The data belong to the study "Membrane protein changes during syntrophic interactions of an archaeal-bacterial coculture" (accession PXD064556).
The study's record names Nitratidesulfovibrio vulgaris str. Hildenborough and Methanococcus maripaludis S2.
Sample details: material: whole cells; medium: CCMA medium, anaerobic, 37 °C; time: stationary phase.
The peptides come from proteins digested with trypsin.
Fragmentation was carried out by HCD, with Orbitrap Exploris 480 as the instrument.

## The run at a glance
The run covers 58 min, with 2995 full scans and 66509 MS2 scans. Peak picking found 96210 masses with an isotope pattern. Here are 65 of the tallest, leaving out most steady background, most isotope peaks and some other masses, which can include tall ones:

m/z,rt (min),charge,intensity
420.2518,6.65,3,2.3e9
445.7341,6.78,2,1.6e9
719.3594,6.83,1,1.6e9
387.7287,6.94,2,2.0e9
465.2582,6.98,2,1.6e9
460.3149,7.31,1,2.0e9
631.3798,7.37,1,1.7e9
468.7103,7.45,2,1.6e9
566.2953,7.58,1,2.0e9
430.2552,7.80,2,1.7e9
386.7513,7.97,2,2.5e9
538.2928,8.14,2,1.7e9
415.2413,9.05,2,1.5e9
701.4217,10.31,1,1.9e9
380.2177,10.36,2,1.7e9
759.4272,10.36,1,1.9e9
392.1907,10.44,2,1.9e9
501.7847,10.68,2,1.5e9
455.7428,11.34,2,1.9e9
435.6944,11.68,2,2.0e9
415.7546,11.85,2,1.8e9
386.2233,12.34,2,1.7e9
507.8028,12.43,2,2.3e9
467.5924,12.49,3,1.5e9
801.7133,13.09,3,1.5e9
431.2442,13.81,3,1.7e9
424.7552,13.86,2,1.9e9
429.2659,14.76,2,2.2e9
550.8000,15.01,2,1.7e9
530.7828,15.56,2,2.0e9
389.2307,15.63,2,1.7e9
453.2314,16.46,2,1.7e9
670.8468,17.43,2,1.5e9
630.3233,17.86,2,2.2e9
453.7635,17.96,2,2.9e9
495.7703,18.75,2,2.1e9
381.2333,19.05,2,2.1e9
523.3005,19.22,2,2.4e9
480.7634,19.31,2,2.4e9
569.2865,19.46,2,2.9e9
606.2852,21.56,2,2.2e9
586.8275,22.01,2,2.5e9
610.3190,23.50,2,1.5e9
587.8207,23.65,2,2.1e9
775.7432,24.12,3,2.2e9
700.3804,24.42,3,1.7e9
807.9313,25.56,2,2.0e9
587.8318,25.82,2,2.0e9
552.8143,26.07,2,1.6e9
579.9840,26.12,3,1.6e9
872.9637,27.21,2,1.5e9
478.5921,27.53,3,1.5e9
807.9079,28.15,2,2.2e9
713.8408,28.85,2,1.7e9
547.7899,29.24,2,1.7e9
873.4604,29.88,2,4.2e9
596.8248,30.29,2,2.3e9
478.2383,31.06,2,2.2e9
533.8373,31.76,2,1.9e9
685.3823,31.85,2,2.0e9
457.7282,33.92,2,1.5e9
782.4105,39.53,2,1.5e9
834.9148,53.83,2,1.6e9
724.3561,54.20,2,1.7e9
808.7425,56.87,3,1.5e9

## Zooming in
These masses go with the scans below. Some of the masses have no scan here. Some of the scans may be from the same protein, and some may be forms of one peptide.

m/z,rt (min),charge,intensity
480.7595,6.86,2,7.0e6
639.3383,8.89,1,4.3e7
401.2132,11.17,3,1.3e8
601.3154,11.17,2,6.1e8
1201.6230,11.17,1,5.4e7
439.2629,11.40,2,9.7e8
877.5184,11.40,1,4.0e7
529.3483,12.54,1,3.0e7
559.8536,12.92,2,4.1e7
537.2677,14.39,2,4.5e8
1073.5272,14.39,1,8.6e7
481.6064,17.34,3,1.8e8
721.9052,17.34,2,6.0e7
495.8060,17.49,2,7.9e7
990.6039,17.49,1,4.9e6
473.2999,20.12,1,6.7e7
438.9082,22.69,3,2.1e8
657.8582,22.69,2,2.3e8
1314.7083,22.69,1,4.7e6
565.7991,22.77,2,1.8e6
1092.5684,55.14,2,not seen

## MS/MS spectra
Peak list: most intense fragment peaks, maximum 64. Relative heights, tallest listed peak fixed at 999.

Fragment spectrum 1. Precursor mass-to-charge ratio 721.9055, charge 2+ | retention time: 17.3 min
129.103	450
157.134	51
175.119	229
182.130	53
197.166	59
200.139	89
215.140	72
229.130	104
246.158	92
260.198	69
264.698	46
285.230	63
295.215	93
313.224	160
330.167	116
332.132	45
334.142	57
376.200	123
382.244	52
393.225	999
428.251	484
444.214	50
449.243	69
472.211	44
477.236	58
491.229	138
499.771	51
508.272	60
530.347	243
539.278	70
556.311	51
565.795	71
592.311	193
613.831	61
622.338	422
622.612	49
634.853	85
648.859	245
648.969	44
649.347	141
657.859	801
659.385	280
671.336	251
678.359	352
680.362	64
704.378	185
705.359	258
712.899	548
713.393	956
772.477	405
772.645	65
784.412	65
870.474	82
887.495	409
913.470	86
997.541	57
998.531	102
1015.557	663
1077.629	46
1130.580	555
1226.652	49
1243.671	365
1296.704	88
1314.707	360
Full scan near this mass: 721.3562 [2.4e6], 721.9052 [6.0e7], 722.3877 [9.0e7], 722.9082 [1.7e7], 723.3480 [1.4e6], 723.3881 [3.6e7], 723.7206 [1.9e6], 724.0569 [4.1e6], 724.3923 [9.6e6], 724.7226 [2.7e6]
Peptide call: KALDQDIENRLK (prob. 99%)
From: ATP synthase subunit alpha (atpA, Q72E02, Nitratidesulfovibrio vulgaris)
Ion assignments:
260.198  y2+
530.347  y4+
659.385  y5+
772.477  y6+
887.495  y7+
1015.557  y8+
1130.580  y9+
565.795  y9++
1243.671  y10+
622.338  y10++
1314.707  y11+
657.859  y11++
200.139  b2+
313.224  b3+
428.251  b4+
556.311  b5+
671.336  b6+
784.412  b7+
913.470  b8+
592.311  b10++
1296.704  b11+
648.859  b11++
129.103  y1-H2O+
870.474  y7-NH3+
997.541  y8-H2O+
998.531  y8-NH3+
499.771  y8-NH3++
1226.652  y10-NH3+
613.831  y10-NH3++
649.347  y11-NH3++
182.130  b2-H2O+
295.215  b3-H2O+
539.278  b5-NH3+
285.230  a3+
712.899  precursor-H2O++
713.393  precursor-NH3++

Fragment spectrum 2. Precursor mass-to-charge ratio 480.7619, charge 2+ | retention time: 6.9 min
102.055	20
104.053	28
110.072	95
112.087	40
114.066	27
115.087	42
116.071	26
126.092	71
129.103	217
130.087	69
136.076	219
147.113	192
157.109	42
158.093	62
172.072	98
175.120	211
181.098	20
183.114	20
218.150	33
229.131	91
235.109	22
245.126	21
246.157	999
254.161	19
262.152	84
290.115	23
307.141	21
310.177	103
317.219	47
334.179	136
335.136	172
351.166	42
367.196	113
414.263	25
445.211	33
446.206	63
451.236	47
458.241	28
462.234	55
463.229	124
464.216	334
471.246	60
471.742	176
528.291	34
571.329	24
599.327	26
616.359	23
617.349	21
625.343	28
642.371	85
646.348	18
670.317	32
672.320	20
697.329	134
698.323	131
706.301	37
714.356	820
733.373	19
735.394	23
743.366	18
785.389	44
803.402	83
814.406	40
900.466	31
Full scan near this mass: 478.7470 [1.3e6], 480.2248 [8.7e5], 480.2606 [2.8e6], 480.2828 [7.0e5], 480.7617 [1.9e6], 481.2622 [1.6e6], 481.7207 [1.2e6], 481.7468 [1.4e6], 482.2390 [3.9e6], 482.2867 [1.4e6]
Peptide call: KAAESANAAK (prob. 40%) or RGTVNADAR as its M+1 isotope (prob. 30%)
From: histidine kinase (DVU_2616, Q728I7, Nitratidesulfovibrio vulgaris), if the peptide is right
Ion assignments (first sequence):
147.113  y1+
218.150  y2+
672.320  b7+
743.366  b8+
814.406  b9+
129.103  y1-H2O+
130.087  y1-NH3+
183.114  b2-NH3+
102.055  imm E

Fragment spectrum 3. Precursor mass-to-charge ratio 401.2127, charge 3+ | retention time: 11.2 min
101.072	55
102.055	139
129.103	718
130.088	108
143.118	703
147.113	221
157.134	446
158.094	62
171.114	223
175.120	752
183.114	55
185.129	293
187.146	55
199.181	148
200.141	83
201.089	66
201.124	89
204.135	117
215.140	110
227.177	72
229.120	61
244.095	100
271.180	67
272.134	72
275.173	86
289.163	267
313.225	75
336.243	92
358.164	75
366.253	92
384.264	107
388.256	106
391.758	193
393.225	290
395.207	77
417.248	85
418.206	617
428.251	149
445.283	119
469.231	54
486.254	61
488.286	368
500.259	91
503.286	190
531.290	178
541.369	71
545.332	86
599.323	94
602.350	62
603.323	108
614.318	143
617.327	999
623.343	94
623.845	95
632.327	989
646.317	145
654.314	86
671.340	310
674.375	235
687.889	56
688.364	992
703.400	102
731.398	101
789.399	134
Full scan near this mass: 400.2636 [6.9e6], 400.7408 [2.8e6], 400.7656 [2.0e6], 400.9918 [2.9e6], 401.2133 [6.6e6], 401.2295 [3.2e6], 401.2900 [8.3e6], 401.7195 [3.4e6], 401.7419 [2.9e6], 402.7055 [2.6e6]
Relative to scan 1, the neutral mass is about 241.18 Da lighter. Shared peaks include that scan's b2+, b3+, b4+ and b6+. Moved by the same mass: scan 1's y4+ to 289.163 (y2+ here), y5+ to 418.206 (y3+ here), y6+ to 531.290 (y4+ here), y7+ to 646.317 (y5+ here).
Peptide call: KALDQDIENR (prob. 99%)
From: ATP synthase subunit alpha (atpA, Q72E02, Nitratidesulfovibrio vulgaris)
Ion assignments:
175.120  y1+
289.163  y2+
418.206  y3+
531.290  y4+
646.317  y5+
200.141  b2+
313.225  b3+
428.251  b4+
671.340  b6+
158.094  y1-NH3+
272.134  y2-NH3+
183.114  b2-NH3+
654.314  b6-NH3+
395.207  precursor-H2O+++
358.164  int(DIE)
101.072  imm Q
102.055  imm E
Apparently also in the isolation window: AVEDLAGK (2+, m/z 401.72): y1+ 147.113, b2+ 171.114, y2+ 204.135, y3+ 275.173, y4+ 388.256, y5+ 503.286, y6+ 632.327, y7+ 731.398

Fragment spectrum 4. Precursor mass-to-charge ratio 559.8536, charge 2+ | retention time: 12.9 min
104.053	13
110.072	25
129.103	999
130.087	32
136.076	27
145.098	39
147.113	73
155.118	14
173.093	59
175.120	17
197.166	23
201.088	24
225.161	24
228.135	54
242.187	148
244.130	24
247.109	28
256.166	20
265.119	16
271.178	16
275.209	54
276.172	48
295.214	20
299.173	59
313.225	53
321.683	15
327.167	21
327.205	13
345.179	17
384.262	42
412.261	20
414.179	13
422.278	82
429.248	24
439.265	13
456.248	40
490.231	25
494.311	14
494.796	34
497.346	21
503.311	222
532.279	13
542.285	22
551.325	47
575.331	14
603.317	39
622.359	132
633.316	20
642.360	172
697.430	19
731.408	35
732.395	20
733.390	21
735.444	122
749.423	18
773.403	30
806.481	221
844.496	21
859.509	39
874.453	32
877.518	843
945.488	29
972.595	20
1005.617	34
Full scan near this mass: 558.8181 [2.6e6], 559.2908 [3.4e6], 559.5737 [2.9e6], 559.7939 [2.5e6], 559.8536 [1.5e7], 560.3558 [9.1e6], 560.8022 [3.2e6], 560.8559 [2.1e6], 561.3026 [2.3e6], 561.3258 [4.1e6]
Peptide call: LKAAIAEFKK (prob. 99%)
From: ATP synthase subunit alpha (atpA, Q72E02, Nitratidesulfovibrio vulgaris)
Ion assignments:
147.113  y1+
275.209  y2+
422.278  y3+
551.325  y4+
622.359  y5+
735.444  y6+
806.481  y7+
877.518  y8+
439.265  y8++
1005.617  y9+
503.311  y9++
242.187  b2+
313.225  b3+
384.262  b4+
497.346  b5+
697.430  b7+
844.496  b8+
972.595  b9+
129.103  y1-H2O+
130.087  y1-NH3+
859.509  y8-H2O+
494.796  y9-NH3++
225.161  b2-NH3+
295.214  b3-H2O+
201.088  int(AE)
256.166  int(AAI)
271.178  int(KAA)
276.172  int(FK)
327.205  int(AAIA)
Apparently also in the isolation window: TAATMPTAPTR (2+, m/z 559.29): b2+ 173.093, y1+ 175.120, b3+ 244.130, b4+ 345.179, y6+ 642.360, y7+ 773.403, y8+ 874.453, y9+ 945.488

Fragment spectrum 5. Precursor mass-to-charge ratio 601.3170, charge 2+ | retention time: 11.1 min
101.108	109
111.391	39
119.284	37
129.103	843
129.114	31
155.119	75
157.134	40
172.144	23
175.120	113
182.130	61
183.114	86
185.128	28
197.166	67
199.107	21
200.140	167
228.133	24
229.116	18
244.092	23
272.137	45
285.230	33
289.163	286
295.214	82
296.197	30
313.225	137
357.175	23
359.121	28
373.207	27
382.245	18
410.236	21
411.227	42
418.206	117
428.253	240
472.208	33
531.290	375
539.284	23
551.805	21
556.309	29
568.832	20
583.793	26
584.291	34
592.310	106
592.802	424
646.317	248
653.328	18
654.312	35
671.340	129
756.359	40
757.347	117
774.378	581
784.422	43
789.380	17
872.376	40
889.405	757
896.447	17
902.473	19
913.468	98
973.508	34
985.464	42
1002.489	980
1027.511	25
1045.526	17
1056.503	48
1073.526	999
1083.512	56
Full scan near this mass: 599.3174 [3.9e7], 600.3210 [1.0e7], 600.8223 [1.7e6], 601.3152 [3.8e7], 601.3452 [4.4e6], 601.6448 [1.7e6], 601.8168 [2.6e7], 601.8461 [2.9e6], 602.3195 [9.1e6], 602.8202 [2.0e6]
Same neutral mass as scan 3, in a different charge state and at about the same time. The peaks in common include that scan's b3+, b4+, b6+, y1+, y2+, y3+, y4+ and y5+.
Peptide call: KALDQDIENR (prob. 99%)
From: ATP synthase subunit alpha (atpA, Q72E02, Nitratidesulfovibrio vulgaris)
Ion assignments:
175.120  y1+
289.163  y2+
418.206  y3+
531.290  y4+
646.317  y5+
774.378  y6+
889.405  y7+
1002.489  y8+
1073.526  y9+
200.140  b2+
313.225  b3+
428.253  b4+
556.309  b5+
671.340  b6+
784.422  b7+
913.468  b8+
1027.511  b9+
272.137  y2-NH3+
757.347  y6-NH3+
872.376  y7-NH3+
985.464  y8-NH3+
1056.503  y9-NH3+
182.130  b2-H2O+
183.114  b2-NH3+
295.214  b3-H2O+
296.197  b3-NH3+
411.227  b4-NH3+
539.284  b5-NH3+
653.328  b6-H2O+
654.312  b6-NH3+
896.447  b8-NH3+
101.108  a1+
172.144  a2+
285.230  a3+
592.310  precursor-H2O++
592.802  precursor-NH3++
157.134  int(AL-CO)
185.128  int(AL)
244.092  int(DQ)
359.121  int(DQD)
472.208  int(LDQD)
129.114  imm R

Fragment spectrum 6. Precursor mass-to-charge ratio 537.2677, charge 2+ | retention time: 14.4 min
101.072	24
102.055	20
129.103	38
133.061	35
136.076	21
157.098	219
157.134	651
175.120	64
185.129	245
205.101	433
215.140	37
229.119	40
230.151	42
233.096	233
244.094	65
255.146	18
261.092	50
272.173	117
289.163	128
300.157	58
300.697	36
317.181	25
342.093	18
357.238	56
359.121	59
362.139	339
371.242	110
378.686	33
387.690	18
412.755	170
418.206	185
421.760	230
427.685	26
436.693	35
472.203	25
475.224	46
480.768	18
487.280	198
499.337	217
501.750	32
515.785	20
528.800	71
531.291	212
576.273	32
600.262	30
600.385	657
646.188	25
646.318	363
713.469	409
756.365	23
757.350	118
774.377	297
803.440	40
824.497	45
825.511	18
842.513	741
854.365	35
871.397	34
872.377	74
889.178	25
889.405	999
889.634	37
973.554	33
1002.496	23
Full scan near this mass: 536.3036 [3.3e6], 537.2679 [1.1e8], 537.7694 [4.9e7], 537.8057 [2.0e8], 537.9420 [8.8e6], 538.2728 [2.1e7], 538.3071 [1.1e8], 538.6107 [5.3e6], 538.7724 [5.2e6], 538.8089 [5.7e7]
Relative to scan 3, this peptide measures about 128.10 Da lighter. Shared peaks include scan 3's y1+, y2+, y3+, y4+ and y5+. Shifted by that mass: that scan's b3+ to 185.129 (b2+ here), b4+ to 300.157 (b3+ here).
Peptide call: ALDQDIENR (prob. 99%)
From: ATP synthase subunit alpha (atpA, Q72E02, Nitratidesulfovibrio vulgaris)
Ion assignments:
175.120  y1+
289.163  y2+
418.206  y3+
531.291  y4+
646.318  y5+
774.377  y6+
387.690  y6++
889.405  y7+
1002.496  y8+
501.750  y8++
185.129  b2+
300.157  b3+
756.365  y6-H2O+
757.350  y6-NH3+
378.686  y6-H2O++
871.397  y7-H2O+
872.377  y7-NH3+
436.693  y7-NH3++
157.134  a2+
229.119  int(LD)
244.094  int(DQ)
359.121  int(DQD)
472.203  int(LDQD)
101.072  imm Q
102.055  imm E
Apparently also in the isolation window: TMEITKVPR (2+, m/z 537.81): b2+ 233.096, y2+ 272.173, b3+ 362.139, y3+ 371.242, b4+ 475.224, y4+ 499.337, b5+ 576.273, y5+ 600.385, y6+ 713.469, b7+ 803.440, y7+ 842.513, y8+ 973.554

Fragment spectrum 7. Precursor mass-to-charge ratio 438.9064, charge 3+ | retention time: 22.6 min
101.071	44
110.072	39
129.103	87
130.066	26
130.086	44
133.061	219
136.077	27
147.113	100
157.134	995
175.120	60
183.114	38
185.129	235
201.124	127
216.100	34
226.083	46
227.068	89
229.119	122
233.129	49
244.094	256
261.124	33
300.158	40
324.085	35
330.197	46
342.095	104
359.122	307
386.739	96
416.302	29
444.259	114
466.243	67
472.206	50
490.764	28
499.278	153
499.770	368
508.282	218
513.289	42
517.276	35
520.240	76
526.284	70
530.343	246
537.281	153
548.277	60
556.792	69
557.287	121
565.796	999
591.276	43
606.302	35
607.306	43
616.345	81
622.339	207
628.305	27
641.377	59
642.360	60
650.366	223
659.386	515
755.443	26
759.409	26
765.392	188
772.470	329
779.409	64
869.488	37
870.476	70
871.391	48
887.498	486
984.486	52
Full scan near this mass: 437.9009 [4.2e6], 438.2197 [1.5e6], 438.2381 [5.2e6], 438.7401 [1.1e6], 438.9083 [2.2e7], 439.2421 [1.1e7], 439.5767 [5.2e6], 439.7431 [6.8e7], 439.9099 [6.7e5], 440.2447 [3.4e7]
Against scan 1, this peptide measures about 128.10 Da lighter. Shared peaks include that scan's y4+, y5+, y6+, y7+, y9++ and y10++. Shifted by that mass: that scan's b3+ to 185.129 (b2+ here), b4+ to 300.158 (b3+ here).
Peptide call: ALDQDIENRLK (prob. 99%)
From: ATP synthase subunit alpha (atpA, Q72E02, Nitratidesulfovibrio vulgaris)
Ion assignments:
147.113  y1+
416.302  y3+
530.343  y4+
659.386  y5+
330.197  y5++
772.470  y6+
386.739  y6++
887.498  y7+
508.282  y8++
565.796  y9++
622.339  y10++
185.129  b2+
300.158  b3+
129.103  y1-H2O+
130.086  y1-NH3+
641.377  y5-H2O+
642.360  y5-NH3+
755.443  y6-NH3+
869.488  y7-H2O+
870.476  y7-NH3+
499.278  y8-H2O++
499.770  y8-NH3++
556.792  y9-H2O++
557.287  y9-NH3++
157.134  a2+
216.100  int(DQ-CO)
244.094  int(DQ)
359.122  int(DQD)
472.206  int(LDQD)
101.071  imm Q
Apparently also in the isolation window: LDLAQYR (2+, m/z 439.74): y1+ 175.120, b2+ 229.119, y3+ 466.243, y4+ 537.281, y5+ 650.366, y6+ 765.392

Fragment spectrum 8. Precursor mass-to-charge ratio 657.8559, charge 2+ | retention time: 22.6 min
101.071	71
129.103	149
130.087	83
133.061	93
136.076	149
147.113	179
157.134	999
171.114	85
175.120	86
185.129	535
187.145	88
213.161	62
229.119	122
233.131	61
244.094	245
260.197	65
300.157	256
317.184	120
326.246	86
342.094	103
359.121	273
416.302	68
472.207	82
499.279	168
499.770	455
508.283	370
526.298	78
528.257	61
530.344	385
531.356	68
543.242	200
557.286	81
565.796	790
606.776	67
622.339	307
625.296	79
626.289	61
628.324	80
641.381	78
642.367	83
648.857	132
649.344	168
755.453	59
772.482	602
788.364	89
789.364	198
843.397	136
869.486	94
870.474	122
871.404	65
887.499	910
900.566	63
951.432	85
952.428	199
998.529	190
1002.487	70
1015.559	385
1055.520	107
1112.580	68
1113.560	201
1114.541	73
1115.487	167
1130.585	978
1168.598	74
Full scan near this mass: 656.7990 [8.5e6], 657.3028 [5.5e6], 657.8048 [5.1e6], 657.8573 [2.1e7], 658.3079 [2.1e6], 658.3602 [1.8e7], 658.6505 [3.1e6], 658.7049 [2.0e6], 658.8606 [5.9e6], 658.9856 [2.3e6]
The same neutral mass as scan 7, at another charge and at about the same time. The peaks in common include that scan's b3+, y1+, y3+, y4+, y7+, y8++, y9++ and y10++.
Peptide call: ALDQDIENRLK (prob. 99%)
From: ATP synthase subunit alpha (atpA, Q72E02, Nitratidesulfovibrio vulgaris)
Ion assignments:
147.113  y1+
260.197  y2+
416.302  y3+
530.344  y4+
887.499  y7+
1015.559  y8+
508.283  y8++
1130.585  y9+
565.796  y9++
622.339  y10++
185.129  b2+
300.157  b3+
543.242  b5+
1055.520  b9+
528.257  b9++
1168.598  b10+
129.103  y1-H2O+
130.087  y1-NH3+
641.381  y5-H2O+
869.486  y7-H2O+
870.474  y7-NH3+
998.529  y8-NH3+
499.279  y8-H2O++
499.770  y8-NH3++
1112.580  y9-H2O+
1113.560  y9-NH3+
557.286  y9-NH3++
157.134  a2+
648.857  precursor-H2O++
649.344  precursor-NH3++
229.119  int(LD)
244.094  int(DQ)
359.121  int(DQD)
472.207  int(LDQD)
101.071  imm Q

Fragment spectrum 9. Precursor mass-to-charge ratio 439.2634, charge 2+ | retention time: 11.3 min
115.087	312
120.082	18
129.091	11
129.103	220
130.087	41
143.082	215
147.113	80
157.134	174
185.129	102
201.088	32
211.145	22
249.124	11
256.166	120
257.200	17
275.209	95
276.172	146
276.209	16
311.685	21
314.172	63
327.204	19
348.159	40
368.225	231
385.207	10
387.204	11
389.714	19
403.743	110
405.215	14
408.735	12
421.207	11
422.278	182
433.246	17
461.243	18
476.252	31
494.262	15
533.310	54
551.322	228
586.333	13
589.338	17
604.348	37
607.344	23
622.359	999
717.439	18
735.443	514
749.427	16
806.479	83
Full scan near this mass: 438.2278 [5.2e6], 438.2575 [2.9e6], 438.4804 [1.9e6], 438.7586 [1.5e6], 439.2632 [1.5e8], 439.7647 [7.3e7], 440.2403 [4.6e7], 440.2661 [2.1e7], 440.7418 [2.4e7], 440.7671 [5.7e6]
Compared with scan 4, this peptide measures about 241.18 Da lighter. Recurring here: scan 4's y1+, y2+, y3+, y4+, y5+, y6+ and y7+. Shifted by that mass: scan 4's b4+ to 143.082 (b2+ here), b5+ to 256.166 (b3+ here).
Peptide call: AAIAEFKK (prob. 99%)
From: ATP synthase subunit alpha (atpA, Q72E02, Nitratidesulfovibrio vulgaris)
Ion assignments:
147.113  y1+
275.209  y2+
422.278  y3+
551.322  y4+
622.359  y5+
311.685  y5++
735.443  y6+
368.225  y6++
806.479  y7+
403.743  y7++
143.082  b2+
256.166  b3+
327.204  b4+
129.103  y1-H2O+
130.087  y1-NH3+
257.200  y2-H2O+
533.310  y4-H2O+
604.348  y5-H2O+
717.439  y6-H2O+
115.087  a2+
157.134  int(AI-CO)
185.129  int(AI)
201.088  int(AE)
276.172  int(FK)
314.172  int(IAE)
348.159  int(AEF)
385.207  int(AIAE)
387.204  int(EFK-H2O)
405.215  int(EFK)
461.243  int(IAEF)
476.252  int(AEFK)
120.082  imm F

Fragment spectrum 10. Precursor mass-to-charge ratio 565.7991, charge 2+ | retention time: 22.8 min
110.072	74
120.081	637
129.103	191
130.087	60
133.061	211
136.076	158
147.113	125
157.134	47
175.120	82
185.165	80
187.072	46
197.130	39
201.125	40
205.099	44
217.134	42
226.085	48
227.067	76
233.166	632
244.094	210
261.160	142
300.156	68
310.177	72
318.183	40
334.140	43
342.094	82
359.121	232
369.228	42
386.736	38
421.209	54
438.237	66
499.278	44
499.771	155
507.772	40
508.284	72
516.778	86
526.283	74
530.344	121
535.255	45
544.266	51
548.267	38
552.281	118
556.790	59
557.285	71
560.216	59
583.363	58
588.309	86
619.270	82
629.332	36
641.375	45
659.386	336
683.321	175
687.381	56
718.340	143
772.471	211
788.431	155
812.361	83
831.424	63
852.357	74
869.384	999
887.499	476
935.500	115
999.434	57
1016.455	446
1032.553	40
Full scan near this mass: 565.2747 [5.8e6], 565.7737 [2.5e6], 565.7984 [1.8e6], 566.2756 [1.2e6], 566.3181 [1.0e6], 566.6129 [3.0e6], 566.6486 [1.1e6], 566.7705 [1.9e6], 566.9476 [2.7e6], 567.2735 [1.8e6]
Against scan 8, the neutral mass is about 184.11 Da lighter. The peaks in common include that scan's y1+, y4+, y7+ and y8++. Moved by the same mass: that scan's b5+ to 359.121 (b3+ here).
Peptide call: DQDIENRLK (prob. 99%)
From: ATP synthase subunit alpha (atpA, Q72E02, Nitratidesulfovibrio vulgaris)
Ion assignments:
147.113  y1+
530.344  y4+
659.386  y5+
772.471  y6+
386.736  y6++
887.499  y7+
508.284  y8++
244.094  b2+
359.121  b3+
129.103  y1-H2O+
130.087  y1-NH3+
641.375  y5-H2O+
499.278  y8-H2O++
499.771  y8-NH3++
226.085  b2-H2O+
227.067  b2-NH3+
342.094  b3-NH3+
556.790  precursor-H2O++
557.285  precursor-NH3++

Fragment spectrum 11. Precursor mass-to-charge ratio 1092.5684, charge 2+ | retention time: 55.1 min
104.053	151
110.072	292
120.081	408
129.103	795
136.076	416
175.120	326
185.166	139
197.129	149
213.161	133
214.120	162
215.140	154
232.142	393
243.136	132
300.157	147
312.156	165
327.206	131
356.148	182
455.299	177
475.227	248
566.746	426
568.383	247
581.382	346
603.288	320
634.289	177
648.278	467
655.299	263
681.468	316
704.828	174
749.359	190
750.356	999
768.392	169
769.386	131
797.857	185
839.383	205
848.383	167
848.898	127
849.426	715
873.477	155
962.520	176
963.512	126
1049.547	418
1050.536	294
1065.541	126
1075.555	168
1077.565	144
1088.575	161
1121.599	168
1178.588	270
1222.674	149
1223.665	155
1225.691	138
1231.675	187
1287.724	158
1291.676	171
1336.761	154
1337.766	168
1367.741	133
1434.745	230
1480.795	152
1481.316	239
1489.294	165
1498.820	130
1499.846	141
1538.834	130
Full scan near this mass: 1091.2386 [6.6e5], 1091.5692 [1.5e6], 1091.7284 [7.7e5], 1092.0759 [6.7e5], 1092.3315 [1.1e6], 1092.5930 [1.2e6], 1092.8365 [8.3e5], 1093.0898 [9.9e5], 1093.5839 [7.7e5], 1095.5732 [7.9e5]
Peptide call: unidentified
Some peaks fit a peptide that may have been co-isolated: LKNVIIGPSGENIYPEEVEAIIHQSPFVLESLVFQQDGR (4+, m/z 1092.08): y1+ 175.120, y2+ 232.142, b4+ 455.299, y4+ 475.227, b5+ 568.383, y5+ 603.288, b6+ 681.468, y6+ 750.356, y7+ 849.426, y10+ 1178.588, b12+ 1222.674, b14+ 1498.820

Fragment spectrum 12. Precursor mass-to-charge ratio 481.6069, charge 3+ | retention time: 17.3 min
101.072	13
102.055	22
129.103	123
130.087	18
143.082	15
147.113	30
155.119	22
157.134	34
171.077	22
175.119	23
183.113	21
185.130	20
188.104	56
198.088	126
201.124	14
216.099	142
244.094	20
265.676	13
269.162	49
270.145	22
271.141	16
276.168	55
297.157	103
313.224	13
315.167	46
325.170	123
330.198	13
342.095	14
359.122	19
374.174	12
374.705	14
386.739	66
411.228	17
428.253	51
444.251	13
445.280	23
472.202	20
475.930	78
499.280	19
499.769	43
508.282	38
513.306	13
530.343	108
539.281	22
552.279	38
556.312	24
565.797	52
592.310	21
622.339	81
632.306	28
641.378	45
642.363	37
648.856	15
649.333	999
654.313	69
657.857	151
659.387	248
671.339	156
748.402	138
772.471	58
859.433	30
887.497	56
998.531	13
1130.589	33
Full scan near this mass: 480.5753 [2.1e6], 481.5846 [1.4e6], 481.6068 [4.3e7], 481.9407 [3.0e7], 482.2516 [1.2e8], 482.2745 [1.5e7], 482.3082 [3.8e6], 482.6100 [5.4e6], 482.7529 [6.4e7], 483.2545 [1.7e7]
The same neutral mass as scan 1, at another charge and at about the same time. Recurring here: scan 1's y4+, y5+, y6+, y7+, y9+, y9++, y10++ and y11++.
Peptide call: KALDQDIENRLK (prob. 99%)
From: ATP synthase subunit alpha (atpA, Q72E02, Nitratidesulfovibrio vulgaris)
Ion assignments:
147.113  y1+
530.343  y4+
265.676  y4++
659.387  y5+
330.198  y5++
772.471  y6+
386.739  y6++
887.497  y7+
444.251  y7++
508.282  y8++
1130.589  y9+
565.797  y9++
622.339  y10++
657.857  y11++
313.224  b3+
428.253  b4+
556.312  b5+
671.339  b6+
592.310  b10++
648.856  b11++
129.103  y1-H2O+
130.087  y1-NH3+
641.378  y5-H2O+
642.363  y5-NH3+
998.531  y8-NH3+
499.280  y8-H2O++
499.769  y8-NH3++
183.113  b2-NH3+
411.228  b4-NH3+
539.281  b5-NH3+
270.145  b5-NH3++
654.313  b6-NH3+
475.930  precursor-NH3+++
157.134  int(AL-CO)
185.130  int(AL)
216.099  int(DQ-CO)
244.094  int(DQ)
359.122  int(DQD)
101.072  imm Q
102.055  imm E

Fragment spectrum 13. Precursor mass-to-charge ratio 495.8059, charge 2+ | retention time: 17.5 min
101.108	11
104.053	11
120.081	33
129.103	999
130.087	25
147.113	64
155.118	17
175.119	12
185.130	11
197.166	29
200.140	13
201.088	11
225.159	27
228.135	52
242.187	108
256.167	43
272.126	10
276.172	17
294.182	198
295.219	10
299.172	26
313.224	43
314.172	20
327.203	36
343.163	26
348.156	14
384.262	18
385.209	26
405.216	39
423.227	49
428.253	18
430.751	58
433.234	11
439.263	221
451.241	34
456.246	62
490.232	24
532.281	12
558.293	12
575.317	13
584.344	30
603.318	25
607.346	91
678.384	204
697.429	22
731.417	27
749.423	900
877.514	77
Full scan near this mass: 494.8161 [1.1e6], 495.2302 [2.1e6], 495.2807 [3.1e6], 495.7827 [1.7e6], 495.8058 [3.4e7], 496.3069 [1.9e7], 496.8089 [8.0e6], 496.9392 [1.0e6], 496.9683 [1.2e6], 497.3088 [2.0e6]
Relative to scan 4, this peptide measures about 128.10 Da lighter. Shared peaks include scan 4's b2+, b3+, b4+, b7+ and y1+. Moved by the same mass: that scan's y3+ to 294.182 (y2+ here), y4+ to 423.227 (y3+ here), y6+ to 607.346 (y5+ here), y7+ to 678.384 (y6+ here), y8+ to 749.423 (y7+ here).
Peptide call: LKAAIAEFK (prob. 99%)
From: ATP synthase subunit alpha (atpA, Q72E02, Nitratidesulfovibrio vulgaris)
Ion assignments:
147.113  y1+
294.182  y2+
423.227  y3+
607.346  y5+
678.384  y6+
749.423  y7+
877.514  y8+
439.263  y8++
242.187  b2+
313.224  b3+
384.262  b4+
697.429  b7+
129.103  y1-H2O+
130.087  y1-NH3+
276.172  y2-H2O+
405.216  y3-H2O+
731.417  y7-H2O+
430.751  y8-NH3++
225.159  b2-NH3+
185.130  int(AI)
200.140  int(KA)
201.088  int(AE)
256.167  int(AAI)
314.172  int(IAE)
327.203  int(AAIA)
348.156  int(AEF)
385.209  int(AIAE)
101.108  imm K
120.081  imm F

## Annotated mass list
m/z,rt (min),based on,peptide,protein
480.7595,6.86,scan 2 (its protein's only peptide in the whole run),KAAESANAAK (only a guess),"histidine kinase (Q728I7), if the peptide is right (rests on one peptide)"
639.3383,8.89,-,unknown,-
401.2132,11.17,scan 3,KALDQDIENR,atpA
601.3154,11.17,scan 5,KALDQDIENR,atpA
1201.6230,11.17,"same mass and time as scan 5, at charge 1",KALDQDIENR,atpA
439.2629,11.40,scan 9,AAIAEFKK,atpA
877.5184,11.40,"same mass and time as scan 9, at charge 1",AAIAEFKK,atpA
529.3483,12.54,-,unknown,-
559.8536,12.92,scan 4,LKAAIAEFKK,atpA
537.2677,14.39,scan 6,ALDQDIENR,atpA
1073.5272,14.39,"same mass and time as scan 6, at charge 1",ALDQDIENR,atpA
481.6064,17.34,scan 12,KALDQDIENRLK,atpA
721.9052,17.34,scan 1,KALDQDIENRLK,atpA
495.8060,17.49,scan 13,LKAAIAEFK,atpA
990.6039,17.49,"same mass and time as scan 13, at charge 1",LKAAIAEFK,atpA
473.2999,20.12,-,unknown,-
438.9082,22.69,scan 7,ALDQDIENRLK,atpA
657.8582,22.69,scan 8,ALDQDIENRLK,atpA
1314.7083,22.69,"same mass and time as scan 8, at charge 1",ALDQDIENRLK,atpA
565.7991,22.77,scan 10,DQDIENRLK,atpA
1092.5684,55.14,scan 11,unknown,-

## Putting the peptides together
- Scans 1, 3, 4, 5, 6, 7, 8, 9, 10, 12 and 13: 8 peptides of ATP synthase subunit alpha (atpA, Q72E02, Nitratidesulfovibrio vulgaris). These scans cover residues 479-498 of its 502 residues.